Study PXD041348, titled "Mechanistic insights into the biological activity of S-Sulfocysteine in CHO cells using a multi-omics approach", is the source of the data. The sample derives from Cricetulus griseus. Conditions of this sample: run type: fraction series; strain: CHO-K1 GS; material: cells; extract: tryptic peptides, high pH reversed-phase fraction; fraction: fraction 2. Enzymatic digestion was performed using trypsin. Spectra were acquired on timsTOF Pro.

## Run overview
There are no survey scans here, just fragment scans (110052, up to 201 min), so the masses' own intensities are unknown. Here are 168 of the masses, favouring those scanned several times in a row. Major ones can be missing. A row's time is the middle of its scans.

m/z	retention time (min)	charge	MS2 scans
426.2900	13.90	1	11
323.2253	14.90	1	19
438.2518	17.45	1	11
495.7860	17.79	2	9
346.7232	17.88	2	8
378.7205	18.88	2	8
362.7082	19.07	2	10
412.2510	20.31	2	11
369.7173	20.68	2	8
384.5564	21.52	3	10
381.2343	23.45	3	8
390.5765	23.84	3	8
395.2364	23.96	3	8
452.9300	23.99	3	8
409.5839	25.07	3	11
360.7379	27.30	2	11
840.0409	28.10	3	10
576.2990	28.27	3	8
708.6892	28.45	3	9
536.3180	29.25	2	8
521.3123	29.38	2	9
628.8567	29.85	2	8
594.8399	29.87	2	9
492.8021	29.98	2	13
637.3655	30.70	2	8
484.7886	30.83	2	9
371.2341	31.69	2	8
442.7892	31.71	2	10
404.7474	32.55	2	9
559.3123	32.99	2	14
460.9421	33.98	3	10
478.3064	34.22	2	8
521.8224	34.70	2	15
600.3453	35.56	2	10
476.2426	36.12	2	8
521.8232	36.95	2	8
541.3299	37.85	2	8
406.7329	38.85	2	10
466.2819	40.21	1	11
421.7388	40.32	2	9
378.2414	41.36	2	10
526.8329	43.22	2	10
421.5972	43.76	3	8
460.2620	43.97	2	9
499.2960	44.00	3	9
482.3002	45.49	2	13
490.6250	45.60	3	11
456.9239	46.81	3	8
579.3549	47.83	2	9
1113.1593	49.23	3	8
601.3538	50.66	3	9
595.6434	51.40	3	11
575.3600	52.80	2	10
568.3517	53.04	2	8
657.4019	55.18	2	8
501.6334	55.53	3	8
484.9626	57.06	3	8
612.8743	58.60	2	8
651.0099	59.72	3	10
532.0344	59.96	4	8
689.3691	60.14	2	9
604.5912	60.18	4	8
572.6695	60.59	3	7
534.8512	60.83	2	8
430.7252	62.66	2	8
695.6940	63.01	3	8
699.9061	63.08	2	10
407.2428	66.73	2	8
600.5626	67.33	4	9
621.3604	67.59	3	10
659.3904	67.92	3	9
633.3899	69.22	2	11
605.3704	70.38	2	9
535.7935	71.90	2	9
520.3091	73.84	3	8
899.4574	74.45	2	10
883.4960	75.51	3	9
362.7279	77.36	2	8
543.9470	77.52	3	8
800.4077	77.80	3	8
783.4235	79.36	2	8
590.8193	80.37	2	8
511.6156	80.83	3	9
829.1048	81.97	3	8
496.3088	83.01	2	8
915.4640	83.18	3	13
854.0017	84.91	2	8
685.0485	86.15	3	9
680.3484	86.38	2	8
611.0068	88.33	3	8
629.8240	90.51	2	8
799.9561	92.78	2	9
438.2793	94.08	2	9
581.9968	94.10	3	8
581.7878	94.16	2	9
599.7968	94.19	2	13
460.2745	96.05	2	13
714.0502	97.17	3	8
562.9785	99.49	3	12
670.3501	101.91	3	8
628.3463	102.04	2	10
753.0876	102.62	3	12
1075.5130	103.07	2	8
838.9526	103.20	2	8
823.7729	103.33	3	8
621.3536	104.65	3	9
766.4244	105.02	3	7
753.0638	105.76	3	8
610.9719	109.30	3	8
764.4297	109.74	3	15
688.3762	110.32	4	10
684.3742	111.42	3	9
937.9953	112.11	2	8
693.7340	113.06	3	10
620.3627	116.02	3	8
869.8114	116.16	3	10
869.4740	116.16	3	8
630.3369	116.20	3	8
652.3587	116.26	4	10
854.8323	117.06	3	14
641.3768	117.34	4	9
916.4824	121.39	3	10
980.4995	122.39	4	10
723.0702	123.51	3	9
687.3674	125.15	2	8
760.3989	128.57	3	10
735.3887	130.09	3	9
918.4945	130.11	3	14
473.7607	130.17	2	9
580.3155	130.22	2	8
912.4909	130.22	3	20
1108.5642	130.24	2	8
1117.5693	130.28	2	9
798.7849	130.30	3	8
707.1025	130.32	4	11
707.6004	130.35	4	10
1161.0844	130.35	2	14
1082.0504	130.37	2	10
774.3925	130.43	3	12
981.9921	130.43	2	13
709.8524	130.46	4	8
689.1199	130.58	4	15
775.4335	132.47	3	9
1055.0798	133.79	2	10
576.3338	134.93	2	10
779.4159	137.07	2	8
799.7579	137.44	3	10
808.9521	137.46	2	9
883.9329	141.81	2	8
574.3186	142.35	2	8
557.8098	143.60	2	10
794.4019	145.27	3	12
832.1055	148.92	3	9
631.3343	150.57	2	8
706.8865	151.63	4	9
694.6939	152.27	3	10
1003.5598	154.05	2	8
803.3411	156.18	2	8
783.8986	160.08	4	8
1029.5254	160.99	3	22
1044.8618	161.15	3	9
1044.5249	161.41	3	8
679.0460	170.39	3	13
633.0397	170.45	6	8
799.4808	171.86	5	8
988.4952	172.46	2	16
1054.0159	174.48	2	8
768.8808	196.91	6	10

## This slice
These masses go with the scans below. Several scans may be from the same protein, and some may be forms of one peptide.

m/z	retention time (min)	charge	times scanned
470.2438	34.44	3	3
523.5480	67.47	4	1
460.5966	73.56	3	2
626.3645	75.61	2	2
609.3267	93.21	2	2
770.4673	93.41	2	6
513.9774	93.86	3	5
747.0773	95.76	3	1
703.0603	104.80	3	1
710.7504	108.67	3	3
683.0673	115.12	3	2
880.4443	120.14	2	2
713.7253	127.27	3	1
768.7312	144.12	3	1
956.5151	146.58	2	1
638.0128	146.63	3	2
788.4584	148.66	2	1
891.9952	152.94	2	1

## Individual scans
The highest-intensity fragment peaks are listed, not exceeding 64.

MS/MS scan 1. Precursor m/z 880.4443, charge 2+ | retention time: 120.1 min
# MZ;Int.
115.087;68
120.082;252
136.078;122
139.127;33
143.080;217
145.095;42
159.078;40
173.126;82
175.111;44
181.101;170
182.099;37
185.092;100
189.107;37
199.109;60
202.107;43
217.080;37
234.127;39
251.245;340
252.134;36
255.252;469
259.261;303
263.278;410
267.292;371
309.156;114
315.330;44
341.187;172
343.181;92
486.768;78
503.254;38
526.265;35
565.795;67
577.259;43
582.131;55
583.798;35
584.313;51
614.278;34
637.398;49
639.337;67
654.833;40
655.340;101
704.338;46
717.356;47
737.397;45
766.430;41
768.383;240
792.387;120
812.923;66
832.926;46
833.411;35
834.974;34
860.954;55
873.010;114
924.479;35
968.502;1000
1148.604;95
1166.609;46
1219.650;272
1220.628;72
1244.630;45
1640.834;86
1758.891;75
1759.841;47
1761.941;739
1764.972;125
Candidate: (+304.21)-NGYELSPTAAANFT
ID confidence: possible
Next best: none
Assignments: b6 = 968.502, b9-H2O = 1219.650, immonium F = 120.082, b4 = 768.383, immonium Y = 136.078, y8 = 792.387, b8-H2O = 1148.604, b13 = 1640.834, b9-NH3 = 1220.628, b3 = 639.337, b8 = 1166.609, y6-NH3 = 577.259, int(PTAAAN) = 526.265

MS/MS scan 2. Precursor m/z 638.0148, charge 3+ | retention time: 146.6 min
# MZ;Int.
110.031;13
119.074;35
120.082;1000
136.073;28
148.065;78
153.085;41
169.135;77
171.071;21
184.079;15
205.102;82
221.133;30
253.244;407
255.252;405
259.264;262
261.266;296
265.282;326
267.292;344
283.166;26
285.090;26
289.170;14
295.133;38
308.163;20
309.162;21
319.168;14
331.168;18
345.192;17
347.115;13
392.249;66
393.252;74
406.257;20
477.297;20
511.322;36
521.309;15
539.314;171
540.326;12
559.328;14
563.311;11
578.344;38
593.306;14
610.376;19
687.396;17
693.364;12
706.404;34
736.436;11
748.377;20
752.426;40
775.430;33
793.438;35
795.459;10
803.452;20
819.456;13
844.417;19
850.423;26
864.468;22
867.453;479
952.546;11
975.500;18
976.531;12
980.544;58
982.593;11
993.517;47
Candidate: (+304.21)-TATQSAEITIPVTFE
ID confidence: likely
Next best: none
Assignments: immonium F = 120.082, b7 = 993.517, b3 = 578.344, y2 = 295.133, b5 = 793.438, b4 = 706.404, b5-H2O = 775.430, b6 = 864.468, b1 = 406.257, b2 = 477.297, b7-H2O = 975.500

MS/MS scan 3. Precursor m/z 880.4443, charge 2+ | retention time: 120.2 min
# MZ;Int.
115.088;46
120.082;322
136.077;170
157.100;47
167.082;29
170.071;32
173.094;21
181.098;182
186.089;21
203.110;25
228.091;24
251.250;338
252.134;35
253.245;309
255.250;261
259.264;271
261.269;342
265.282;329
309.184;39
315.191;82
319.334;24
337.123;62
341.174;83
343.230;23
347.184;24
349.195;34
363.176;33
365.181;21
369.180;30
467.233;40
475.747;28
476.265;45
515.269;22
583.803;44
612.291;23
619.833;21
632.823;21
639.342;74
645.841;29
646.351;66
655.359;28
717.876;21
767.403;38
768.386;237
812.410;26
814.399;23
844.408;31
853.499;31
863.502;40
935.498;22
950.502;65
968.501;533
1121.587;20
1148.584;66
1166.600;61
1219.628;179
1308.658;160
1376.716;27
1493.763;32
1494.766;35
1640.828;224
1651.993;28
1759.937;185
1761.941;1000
Candidate: (+304.21)-NGYELSPTAAANFT
ID confidence: confident
Next best: none
Assignments: b6 = 968.501, immonium F = 120.082, b4 = 768.386, b13 = 1640.828, b9-H2O = 1219.628, immonium Y = 136.077, b3 = 639.342, b8-H2O = 1148.584, b8 = 1166.600, b12 13C = 1494.766, b12 = 1493.763

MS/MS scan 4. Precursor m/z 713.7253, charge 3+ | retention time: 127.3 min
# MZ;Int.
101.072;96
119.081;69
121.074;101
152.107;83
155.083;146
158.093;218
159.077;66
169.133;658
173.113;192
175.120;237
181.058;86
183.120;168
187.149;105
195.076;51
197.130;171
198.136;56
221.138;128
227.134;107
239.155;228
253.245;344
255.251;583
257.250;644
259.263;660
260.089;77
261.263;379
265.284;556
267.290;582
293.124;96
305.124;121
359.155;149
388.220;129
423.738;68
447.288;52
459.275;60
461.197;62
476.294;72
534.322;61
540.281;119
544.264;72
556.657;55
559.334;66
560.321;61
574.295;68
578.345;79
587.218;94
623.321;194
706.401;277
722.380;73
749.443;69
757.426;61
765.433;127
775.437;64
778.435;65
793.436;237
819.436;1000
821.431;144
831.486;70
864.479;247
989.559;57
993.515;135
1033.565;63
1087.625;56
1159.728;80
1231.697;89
Candidate: (+304.21)-TATQSAEITIPVTFEAR
ID confidence: confident
Next best: none
Assignments: y7 = 819.436, b4 = 706.401, b6 = 864.479, b5 = 793.436, y1 = 175.120, y1-NH3 = 158.093, y5 = 623.321, b7 = 993.515, immonium Q = 101.072, b3 = 578.345, y6 = 722.380, b5-H2O = 775.437, y9 = 1033.565

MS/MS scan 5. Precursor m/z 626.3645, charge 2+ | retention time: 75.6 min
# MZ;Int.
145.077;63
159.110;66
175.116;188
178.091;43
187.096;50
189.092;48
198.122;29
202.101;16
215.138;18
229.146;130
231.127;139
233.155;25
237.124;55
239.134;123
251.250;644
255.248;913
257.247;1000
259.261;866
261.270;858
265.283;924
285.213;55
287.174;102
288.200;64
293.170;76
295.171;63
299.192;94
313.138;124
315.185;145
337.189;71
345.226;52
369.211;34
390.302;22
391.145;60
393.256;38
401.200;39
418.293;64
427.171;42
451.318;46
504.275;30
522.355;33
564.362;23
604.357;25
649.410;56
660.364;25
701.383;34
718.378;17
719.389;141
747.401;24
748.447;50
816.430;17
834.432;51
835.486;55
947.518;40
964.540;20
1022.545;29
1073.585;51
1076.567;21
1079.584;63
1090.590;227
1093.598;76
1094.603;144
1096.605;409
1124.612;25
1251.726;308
Candidate: (+304.21)-LSSGVSEIR
ID confidence: probable
Next best: none
Assignments: y1 = 175.116, y5-H2O^2 = 293.170, y2 = 288.200, b1 = 418.293, b6 = 835.486, y8 = 834.432, b5 = 748.447, y4 = 504.275, y6 = 660.364, y7 = 747.401, a3 = 564.362, a1 = 390.302, b7 = 964.540, y8-H2O = 816.430

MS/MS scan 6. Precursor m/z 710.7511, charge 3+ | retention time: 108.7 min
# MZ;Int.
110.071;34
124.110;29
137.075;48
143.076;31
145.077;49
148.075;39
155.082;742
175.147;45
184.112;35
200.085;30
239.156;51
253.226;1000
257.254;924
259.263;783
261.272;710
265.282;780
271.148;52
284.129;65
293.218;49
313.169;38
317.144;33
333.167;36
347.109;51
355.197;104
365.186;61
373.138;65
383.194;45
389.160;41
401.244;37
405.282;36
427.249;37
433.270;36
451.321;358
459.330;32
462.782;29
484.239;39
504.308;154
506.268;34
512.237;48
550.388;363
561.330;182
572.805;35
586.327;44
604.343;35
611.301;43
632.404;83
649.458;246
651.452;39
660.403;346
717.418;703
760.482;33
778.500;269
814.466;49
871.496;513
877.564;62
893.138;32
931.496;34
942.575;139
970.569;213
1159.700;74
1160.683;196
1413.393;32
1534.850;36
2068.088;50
Candidate: (+304.21)-GAAGVGPGVPGEVEVVK(+304.21)
ID confidence: confident
Next best: none
Assignments: b6 = 717.418, b8 = 871.496, y2 = 550.388, y1 = 451.321, b5 = 660.403, y4 = 778.500, y3 = 649.458, b9 = 970.569, y8 = 1160.683, b4 = 561.330, b3 = 504.308, a5 = 632.404, y5 = 877.564, b7 = 814.466, int(PGEVE) = 512.237, int(VPGE) = 383.194, int(PGEVEV) = 611.301, a2 = 405.282, b2 = 433.270, y4-H2O = 760.482

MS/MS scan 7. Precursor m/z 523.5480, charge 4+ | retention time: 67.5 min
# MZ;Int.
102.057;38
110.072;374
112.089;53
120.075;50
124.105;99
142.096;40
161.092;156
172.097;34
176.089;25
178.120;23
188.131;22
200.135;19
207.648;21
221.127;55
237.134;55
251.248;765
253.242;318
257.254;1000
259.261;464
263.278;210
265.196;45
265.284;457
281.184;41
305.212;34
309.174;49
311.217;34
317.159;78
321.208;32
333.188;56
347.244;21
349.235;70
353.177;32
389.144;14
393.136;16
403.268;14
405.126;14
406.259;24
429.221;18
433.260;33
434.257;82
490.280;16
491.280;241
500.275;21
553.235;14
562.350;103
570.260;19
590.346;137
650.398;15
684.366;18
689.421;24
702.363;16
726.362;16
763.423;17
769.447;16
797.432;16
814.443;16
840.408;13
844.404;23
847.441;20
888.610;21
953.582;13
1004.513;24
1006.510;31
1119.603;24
Candidate: (+304.21)-EGVVEITGK(+304.21)HEER
ID confidence: probable
Next best: none
Assignments: immonium H = 110.072, b2 = 491.280, b3 = 590.346, a3 = 562.350, b1 = 434.257, intact tag = 305.212, b4 = 689.421, a1 = 406.259, y4 = 570.260, y4-NH3 = 553.235

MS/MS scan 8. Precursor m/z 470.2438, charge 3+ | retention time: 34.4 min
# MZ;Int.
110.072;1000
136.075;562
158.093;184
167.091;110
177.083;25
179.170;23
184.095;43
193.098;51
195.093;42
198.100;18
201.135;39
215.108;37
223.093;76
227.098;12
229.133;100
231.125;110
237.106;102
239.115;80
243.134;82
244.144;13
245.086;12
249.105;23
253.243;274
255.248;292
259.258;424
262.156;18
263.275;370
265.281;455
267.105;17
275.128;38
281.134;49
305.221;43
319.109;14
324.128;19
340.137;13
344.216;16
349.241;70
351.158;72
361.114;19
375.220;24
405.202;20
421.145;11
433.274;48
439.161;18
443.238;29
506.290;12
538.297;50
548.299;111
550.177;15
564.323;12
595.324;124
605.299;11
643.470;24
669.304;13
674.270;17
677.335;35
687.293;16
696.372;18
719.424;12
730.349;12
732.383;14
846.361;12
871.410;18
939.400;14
Candidate: (+304.21)-QDEHGYISR
ID confidence: confident
Next best: none
Assignments: immonium H = 110.072, immonium Y = 136.075, y1-NH3 = 158.093, y5 = 595.324, b2 = 548.299, y4 = 538.297, b1 = 433.274, b3 = 677.335, int(EHG) = 324.128, b5 = 871.410, y2 = 262.156, y6 = 732.383, y2-H2O = 244.144

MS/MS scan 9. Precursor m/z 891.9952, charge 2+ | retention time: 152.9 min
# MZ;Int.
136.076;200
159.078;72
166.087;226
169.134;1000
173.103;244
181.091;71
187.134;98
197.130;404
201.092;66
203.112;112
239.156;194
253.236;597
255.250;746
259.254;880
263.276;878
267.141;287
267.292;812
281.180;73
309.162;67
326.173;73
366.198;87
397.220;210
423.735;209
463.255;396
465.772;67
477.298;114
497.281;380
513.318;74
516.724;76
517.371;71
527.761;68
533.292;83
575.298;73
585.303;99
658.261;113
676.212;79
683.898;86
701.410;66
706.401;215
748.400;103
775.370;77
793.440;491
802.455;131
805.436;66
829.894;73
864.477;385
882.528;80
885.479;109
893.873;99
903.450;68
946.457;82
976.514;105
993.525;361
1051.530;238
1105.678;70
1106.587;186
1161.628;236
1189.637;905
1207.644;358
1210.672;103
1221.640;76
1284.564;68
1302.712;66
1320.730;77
Relative to scan 4, the neutral mass is about 356.18 Da lighter. Shared peaks include scan 4's b4, b5, b6 and b7. Shifted by that mass: scan 4's y6 to 366.198 (y3 here), y7 to 463.255 (y4 here).
Candidate: (+304.21)-TATQSAEITIPVTF
ID confidence: confident
Next best: none
Assignments: b9-H2O = 1189.637, b5 = 793.440, y4 = 463.255, b6 = 864.477, b7 = 993.525, b9 = 1207.644, y1 = 166.087, b4 = 706.401, b8 = 1106.587, b2 = 477.298, y3 = 366.198, b10 = 1320.730, b10-H2O = 1302.712

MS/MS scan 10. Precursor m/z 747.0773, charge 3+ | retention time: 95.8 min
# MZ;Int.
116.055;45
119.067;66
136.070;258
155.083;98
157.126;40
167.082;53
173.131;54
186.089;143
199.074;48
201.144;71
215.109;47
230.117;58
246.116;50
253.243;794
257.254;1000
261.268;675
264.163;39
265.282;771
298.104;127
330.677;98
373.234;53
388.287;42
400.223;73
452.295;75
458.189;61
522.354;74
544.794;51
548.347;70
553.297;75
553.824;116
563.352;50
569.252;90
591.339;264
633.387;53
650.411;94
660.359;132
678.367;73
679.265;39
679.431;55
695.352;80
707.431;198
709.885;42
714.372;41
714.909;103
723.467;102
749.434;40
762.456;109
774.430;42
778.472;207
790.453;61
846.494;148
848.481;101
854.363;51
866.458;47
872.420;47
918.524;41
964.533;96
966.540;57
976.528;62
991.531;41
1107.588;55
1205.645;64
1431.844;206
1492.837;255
Candidate: (+304.21)-SAQSLGQEVAGEAGGAAK(+304.21)
ID confidence: confident
Next best: none
Assignments: b3 = 591.339, y6 = 778.472, y5 = 707.431, b4-H2O = 660.359, b6 = 848.481, y8 = 964.533, y4 = 650.411, y2 = 522.354, b4 = 678.367, b7 = 976.528, y4-NH3 = 633.387, a3 = 563.352, b5-NH3 = 774.430

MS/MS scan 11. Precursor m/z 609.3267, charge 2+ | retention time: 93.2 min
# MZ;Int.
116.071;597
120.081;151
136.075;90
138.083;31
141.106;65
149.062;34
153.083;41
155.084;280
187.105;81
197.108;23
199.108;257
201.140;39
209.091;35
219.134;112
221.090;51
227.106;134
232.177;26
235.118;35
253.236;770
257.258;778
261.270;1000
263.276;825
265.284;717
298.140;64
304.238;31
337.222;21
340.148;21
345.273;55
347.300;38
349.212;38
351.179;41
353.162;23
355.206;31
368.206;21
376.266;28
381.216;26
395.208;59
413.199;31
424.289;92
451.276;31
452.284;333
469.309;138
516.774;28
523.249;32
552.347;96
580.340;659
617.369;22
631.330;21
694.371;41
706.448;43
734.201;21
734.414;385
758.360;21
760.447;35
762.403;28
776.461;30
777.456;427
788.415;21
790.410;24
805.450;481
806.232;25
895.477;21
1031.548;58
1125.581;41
Candidate: (+304.21)-FQPGAPEAP
ID confidence: confident
Next best: none
Assignments: b2 = 580.340, y1 = 116.071, b5 = 805.450, a5 = 777.456, b4 = 734.414, b1 = 452.284, immonium F = 120.081, a2 = 552.347, a1 = 424.289, y2 = 187.105, y3-H2O = 298.140, b7 = 1031.548, y6-H2O = 523.249, y4 = 413.199, b5-NH3 = 788.415

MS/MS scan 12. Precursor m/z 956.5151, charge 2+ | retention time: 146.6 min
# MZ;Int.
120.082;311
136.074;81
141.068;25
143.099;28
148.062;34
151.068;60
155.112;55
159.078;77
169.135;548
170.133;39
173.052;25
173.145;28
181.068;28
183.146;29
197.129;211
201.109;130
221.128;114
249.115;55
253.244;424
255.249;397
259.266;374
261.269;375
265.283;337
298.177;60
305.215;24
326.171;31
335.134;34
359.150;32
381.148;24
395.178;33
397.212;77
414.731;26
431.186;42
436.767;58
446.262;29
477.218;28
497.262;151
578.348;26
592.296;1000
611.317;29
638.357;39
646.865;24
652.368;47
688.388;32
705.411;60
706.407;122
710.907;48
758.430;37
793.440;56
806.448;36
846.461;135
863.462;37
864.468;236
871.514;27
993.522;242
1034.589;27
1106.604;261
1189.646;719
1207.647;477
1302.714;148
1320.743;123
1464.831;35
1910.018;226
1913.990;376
Compared with scan 9, this peptide measures about 129.04 Da heavier. Shared peaks include that scan's b4, b5, b6, b7, b8, b9 and b10. Moved by the same mass: that scan's y4 to 592.296 (y5 here).
Candidate: (+304.21)-TATQSAEITIPVTFE
ID confidence: confident
Next best: none
Assignments: y5 = 592.296, b9-H2O = 1189.646, int(PV-CO) = 169.135, b9 = 1207.647, immonium F = 120.082, b8 = 1106.604, b7 = 993.522, b6 = 864.468, int(PV) = 197.129, b10-H2O = 1302.714, b6-H2O = 846.461, b10 = 1320.743, b4 = 706.407, int(SA) = 159.078, int(PVT) = 298.177, b5 = 793.440, y1 = 148.062, b4-H2O = 688.388, b3 = 578.348, int(SA-H2O) = 141.068, intact tag = 305.215

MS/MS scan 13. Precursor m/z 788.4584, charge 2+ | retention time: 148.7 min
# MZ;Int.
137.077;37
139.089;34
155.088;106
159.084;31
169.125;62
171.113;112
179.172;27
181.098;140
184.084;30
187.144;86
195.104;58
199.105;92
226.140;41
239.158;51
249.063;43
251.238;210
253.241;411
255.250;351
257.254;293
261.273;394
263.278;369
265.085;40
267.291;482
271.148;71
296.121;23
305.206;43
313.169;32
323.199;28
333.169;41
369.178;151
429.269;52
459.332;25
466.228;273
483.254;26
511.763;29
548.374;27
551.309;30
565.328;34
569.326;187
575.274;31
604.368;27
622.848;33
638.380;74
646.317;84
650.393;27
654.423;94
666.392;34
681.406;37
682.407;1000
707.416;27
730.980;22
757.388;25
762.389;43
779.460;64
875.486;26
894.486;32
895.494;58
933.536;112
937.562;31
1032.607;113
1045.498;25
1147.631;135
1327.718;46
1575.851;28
Candidate: (+304.21)-YTLPPGVDPTLV
ID confidence: probable
Next best: none
Assignments: b3 = 682.407, int(PPGVD) = 466.228, b2 = 569.326, int(PGVD) = 369.178, b8 = 1147.631, b7 = 1032.607, b6 = 933.536, a3 = 654.423, b4 = 779.460, y4 = 429.269, b10-H2O = 1327.718, y9 = 894.486, b2-H2O = 551.309

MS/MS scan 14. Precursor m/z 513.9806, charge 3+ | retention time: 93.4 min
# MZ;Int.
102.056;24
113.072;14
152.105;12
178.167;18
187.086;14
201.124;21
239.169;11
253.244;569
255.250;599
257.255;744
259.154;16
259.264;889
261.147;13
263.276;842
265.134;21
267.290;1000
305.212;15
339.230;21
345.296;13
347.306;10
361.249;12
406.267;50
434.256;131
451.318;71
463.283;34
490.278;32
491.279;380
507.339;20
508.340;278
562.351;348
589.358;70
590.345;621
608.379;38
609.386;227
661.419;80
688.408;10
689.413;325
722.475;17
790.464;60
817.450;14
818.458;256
Relative to scan 7, this peptide measures about 551.24 Da lighter. Shared peaks include scan 7's b1, b2, b3 and b4.
Candidate: (+304.21)-EGVVEITGK(+304.21)
ID confidence: confident
Next best: none
Assignments: b3 = 590.345, b2 = 491.279, a3 = 562.351, b4 = 689.413, y2 = 508.340, b5 = 818.458, y3 = 609.386, b1 = 434.256, a4 = 661.419, y1 = 451.318, a5 = 790.464, a2 = 463.283, immonium E = 102.056, y4 = 722.475, intact tag = 305.212

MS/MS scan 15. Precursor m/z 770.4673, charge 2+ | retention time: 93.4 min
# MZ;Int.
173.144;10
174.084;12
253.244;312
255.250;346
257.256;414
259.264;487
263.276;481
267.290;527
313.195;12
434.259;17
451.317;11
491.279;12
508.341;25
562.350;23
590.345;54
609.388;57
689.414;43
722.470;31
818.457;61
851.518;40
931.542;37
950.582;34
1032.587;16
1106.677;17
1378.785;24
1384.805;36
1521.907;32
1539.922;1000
The same neutral mass as scan 14, at another charge and at about the same time. Shared peaks include scan 14's b2, b3, b4, b5, y1, y2, y3 and y4.
Candidate: (+304.21)-EGVVEITGK(+304.21)
ID confidence: probable
Next best: none
Assignments: precursor = 1539.922, b5 = 818.457, y3 = 609.388, b3 = 590.345, b4 = 689.414, y5 = 851.518, b6 = 931.542, y6 = 950.582, y4 = 722.470, y2 = 508.341, a3 = 562.350, y8 = 1106.677, b1 = 434.259, b7 = 1032.587, b2 = 491.279, y1 = 451.317

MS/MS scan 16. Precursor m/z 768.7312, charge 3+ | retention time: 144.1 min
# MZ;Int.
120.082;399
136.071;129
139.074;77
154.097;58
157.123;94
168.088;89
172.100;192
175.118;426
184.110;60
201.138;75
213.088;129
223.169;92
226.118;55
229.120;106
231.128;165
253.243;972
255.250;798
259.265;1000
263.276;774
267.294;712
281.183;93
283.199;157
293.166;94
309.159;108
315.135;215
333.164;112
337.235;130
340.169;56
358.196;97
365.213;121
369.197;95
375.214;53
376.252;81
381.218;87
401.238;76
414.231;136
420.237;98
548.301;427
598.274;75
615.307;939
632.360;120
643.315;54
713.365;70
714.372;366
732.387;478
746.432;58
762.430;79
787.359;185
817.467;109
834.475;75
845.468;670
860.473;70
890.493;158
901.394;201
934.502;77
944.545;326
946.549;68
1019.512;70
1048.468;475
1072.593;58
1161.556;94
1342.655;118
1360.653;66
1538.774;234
Candidate: (+304.21)-DQPSLVQAIFNGDPDEVR
ID confidence: confident
Next best: none
Assignments: y5 = 615.307, b5 = 845.468, b4 = 732.387, y9 = 1048.468, b2 = 548.301, y1 = 175.118, immonium F = 120.082, b4-H2O = 714.372, b6 = 944.545, y8 = 901.394, y7 = 787.359, y12-H2O = 1342.655, b1 = 420.237, y10 = 1161.556, y5-NH3 = 598.274, y12 = 1360.653, b7 = 1072.593

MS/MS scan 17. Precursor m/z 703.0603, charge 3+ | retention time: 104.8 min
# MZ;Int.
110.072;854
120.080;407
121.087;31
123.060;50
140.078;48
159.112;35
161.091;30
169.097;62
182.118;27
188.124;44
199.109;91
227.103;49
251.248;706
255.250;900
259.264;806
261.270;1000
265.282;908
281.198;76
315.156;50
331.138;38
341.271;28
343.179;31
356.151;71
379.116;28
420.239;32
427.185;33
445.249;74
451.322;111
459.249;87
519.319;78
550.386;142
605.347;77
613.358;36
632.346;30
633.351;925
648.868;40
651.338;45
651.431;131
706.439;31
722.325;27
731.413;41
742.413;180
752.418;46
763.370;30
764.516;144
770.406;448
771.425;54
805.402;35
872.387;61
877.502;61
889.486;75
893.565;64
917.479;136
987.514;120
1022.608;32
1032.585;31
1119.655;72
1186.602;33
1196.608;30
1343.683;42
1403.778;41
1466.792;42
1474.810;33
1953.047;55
Candidate: (+304.21)-DVNHFAPEELTVK(+304.21)
ID confidence: confident
Next best: none
Assignments: b3 = 633.351, immonium H = 110.072, b4 = 770.406, immonium F = 120.080, a4 = 742.413, y4 = 764.516, y2 = 550.386, b5 = 917.479, y3 = 651.431, y1 = 451.322, b5^2 = 459.249, b2 = 519.319, a3 = 605.347, a5 = 889.486, y7 = 1119.655, y5 = 893.565, y10 = 1474.810, b1 = 420.239, y6 = 1022.608, b8-H2O = 1196.608

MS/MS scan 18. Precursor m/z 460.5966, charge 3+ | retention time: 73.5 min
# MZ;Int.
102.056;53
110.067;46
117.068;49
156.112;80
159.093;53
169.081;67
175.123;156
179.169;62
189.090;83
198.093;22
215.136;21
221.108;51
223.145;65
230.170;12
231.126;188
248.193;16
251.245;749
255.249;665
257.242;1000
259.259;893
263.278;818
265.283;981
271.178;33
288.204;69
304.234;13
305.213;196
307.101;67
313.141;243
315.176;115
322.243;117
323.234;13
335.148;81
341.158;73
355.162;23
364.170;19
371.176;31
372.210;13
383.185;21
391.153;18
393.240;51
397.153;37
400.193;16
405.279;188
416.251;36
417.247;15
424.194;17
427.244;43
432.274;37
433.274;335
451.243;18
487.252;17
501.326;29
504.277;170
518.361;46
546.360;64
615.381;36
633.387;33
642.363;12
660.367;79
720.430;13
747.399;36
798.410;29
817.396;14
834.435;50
Relative to scan 5, the neutral mass is about 128.05 Da heavier. The peaks in common include that scan's y2, y4, y6, y7 and y8. Moved by the same mass: that scan's b1 to 546.360 (b2 here).
Candidate: (+304.21)-QLSSGVSEIR
ID confidence: probable
Next best: none
Assignments: b1 = 433.274, intact tag = 305.213, a1 = 405.279, y4 = 504.277, y6 = 660.367, y2 = 288.204, b2 = 546.360, immonium E = 102.056, y8 = 834.435, a2 = 518.361, b3-H2O = 615.381, y7 = 747.399, b3 = 633.387, y2-NH3 = 271.178, y4-NH3 = 487.252, y3 = 417.247, y8-NH3 = 817.396, b4 = 720.430, y6-H2O = 642.363

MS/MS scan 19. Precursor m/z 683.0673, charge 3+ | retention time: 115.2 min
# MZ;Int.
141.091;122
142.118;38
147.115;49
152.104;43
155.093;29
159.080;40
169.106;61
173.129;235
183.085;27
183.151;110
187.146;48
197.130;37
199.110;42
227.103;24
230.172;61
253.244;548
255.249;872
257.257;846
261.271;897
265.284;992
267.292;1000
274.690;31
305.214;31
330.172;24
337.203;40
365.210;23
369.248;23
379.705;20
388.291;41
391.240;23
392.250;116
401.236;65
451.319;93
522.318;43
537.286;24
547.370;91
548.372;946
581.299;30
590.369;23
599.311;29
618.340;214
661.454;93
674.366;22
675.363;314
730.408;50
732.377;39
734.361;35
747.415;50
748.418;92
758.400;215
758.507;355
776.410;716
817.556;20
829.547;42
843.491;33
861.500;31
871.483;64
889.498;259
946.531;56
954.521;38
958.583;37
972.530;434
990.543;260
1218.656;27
Candidate: (+304.21)-SPEGTLTVEAPLPK(+304.21)
ID confidence: confident
Next best: none
Assignments: y2 = 548.372, b5 = 776.410, b7-H2O = 972.530, y4 = 758.507, b4 = 675.363, b7 = 990.543, b6 = 889.498, b5-H2O = 758.400, b3 = 618.340, b1 = 392.250, y1 = 451.319, y3 = 661.454, a5 = 748.418, b6-H2O = 871.483, y5 = 829.547, y6 = 958.583, y2^2 = 274.690, a6 = 861.500, intact tag = 305.214, b9 = 1218.656

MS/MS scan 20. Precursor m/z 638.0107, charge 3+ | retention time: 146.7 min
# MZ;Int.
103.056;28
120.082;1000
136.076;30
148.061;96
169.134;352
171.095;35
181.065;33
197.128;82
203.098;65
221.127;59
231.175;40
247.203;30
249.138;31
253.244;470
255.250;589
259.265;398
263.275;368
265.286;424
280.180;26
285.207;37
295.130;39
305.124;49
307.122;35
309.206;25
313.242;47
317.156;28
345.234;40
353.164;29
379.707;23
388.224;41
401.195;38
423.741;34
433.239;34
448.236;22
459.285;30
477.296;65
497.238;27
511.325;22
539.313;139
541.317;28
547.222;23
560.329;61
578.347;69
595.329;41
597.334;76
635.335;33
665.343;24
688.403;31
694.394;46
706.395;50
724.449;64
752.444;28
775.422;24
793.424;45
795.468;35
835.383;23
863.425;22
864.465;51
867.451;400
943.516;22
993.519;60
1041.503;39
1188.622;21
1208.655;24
The same neutral mass as scan 12, at another charge and at about the same time. Recurring here: scan 12's b3, b4, b5, b6, b7 and y1.
Candidate: (+304.21)-TATQSAEITIPVTFE
ID confidence: likely
Next best: none
Assignments: immonium F = 120.082, y1 = 148.061, b3 = 578.347, b2 = 477.296, b3-H2O = 560.329, b7 = 993.519, b6 = 864.465, b4 = 706.395, b5 = 793.424, y2 = 295.130, b4-H2O = 688.403, b2-H2O = 459.285, b5-H2O = 775.422, y11-H2O = 1188.622

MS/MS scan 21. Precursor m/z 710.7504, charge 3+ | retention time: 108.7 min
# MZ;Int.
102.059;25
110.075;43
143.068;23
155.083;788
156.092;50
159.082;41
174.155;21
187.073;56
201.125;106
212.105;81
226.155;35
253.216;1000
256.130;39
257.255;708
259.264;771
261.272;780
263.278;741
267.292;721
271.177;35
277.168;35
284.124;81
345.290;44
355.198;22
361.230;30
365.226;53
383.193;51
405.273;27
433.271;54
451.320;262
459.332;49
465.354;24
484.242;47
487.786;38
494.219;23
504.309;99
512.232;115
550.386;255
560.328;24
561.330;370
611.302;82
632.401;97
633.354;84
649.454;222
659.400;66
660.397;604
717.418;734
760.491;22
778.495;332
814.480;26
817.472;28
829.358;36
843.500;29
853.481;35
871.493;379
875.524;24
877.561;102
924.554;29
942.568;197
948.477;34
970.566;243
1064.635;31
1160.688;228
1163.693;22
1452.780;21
Same precursor as scan 6 and at about the same time. Shared peaks include that scan's b8, b9, y1, y2, y3, y4, y5 and y8.
Candidate: (+304.21)-GAAGVGPGVPGEVEVVK(+304.21)
ID confidence: confident
Next best: none
Assignments: b6 = 717.418, b5 = 660.397, b8 = 871.493, b4 = 561.330, y4 = 778.495, y1 = 451.320, y2 = 550.386, b9 = 970.566, y8 = 1160.688, y3 = 649.454, a9 = 942.568, int(PGEVE) = 512.232, y5 = 877.561, b3 = 504.309, a5 = 632.401, int(PGEVEV) = 611.302, int(PGE) = 284.124, b2 = 433.271, int(VPGE) = 383.193, b8-H2O = 853.481, a8 = 843.500, a2 = 405.273, y4-H2O = 760.491

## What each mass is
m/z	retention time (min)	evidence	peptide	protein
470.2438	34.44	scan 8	(+304.21)-QDEHGYISR	Hspb1
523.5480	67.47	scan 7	(+304.21)-EGVVEITGK(+304.21)HEER	Hspb1
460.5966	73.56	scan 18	(+304.21)-QLSSGVSEIR	Hspb1
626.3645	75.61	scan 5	(+304.21)-LSSGVSEIR	Hspb1
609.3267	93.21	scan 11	(+304.21)-FQPGAPEAP	Mapk3
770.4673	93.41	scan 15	(+304.21)-EGVVEITGK(+304.21)	Hspb1
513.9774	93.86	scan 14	(+304.21)-EGVVEITGK(+304.21)	Hspb1
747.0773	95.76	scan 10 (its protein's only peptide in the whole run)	(+304.21)-SAQSLGQEVAGEAGGAAK(+304.21)	Abl1 (rests on one peptide)
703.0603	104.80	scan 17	(+304.21)-DVNHFAPEELTVK(+304.21)	Hspb1
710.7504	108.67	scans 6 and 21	(+304.21)-GAAGVGPGVPGEVEVVK(+304.21)	Mapk3
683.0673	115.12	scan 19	(+304.21)-SPEGTLTVEAPLPK(+304.21)	Hspb1
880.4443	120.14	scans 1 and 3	(+304.21)-NGYELSPTAAANFT	Psmb2
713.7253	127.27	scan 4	(+304.21)-TATQSAEITIPVTFEAR	Hspb1
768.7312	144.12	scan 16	(+304.21)-DQPSLVQAIFNGDPDEVR	Ankrd28
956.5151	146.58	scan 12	(+304.21)-TATQSAEITIPVTFE	Hspb1
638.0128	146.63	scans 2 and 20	(+304.21)-TATQSAEITIPVTFE (uncertain)	Hspb1, if the peptide is right
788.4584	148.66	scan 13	(+304.21)-YTLPPGVDPTLV	Hspb1
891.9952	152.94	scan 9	(+304.21)-TATQSAEITIPVTF	Hspb1

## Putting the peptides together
- Scans 4, 5, 7, 8, 9, 12, 13, 14, 15, 17, 18 and 19: 11 peptides of Heat shock protein beta-1 (Hspb1, A0A8C2QII0). These scans cover residues 88-97, 108-120, 123-144, 150-161 and 166-196 of its 213 residues. Scans 2 and 20 may belong here too.
- Scans 6, 11 and 21: 2 peptides of Mitogen-activated protein kinase (Mapk3, A0A8C2M7E0). These scans cover residues 17-33 and 372-380 of its 380 residues.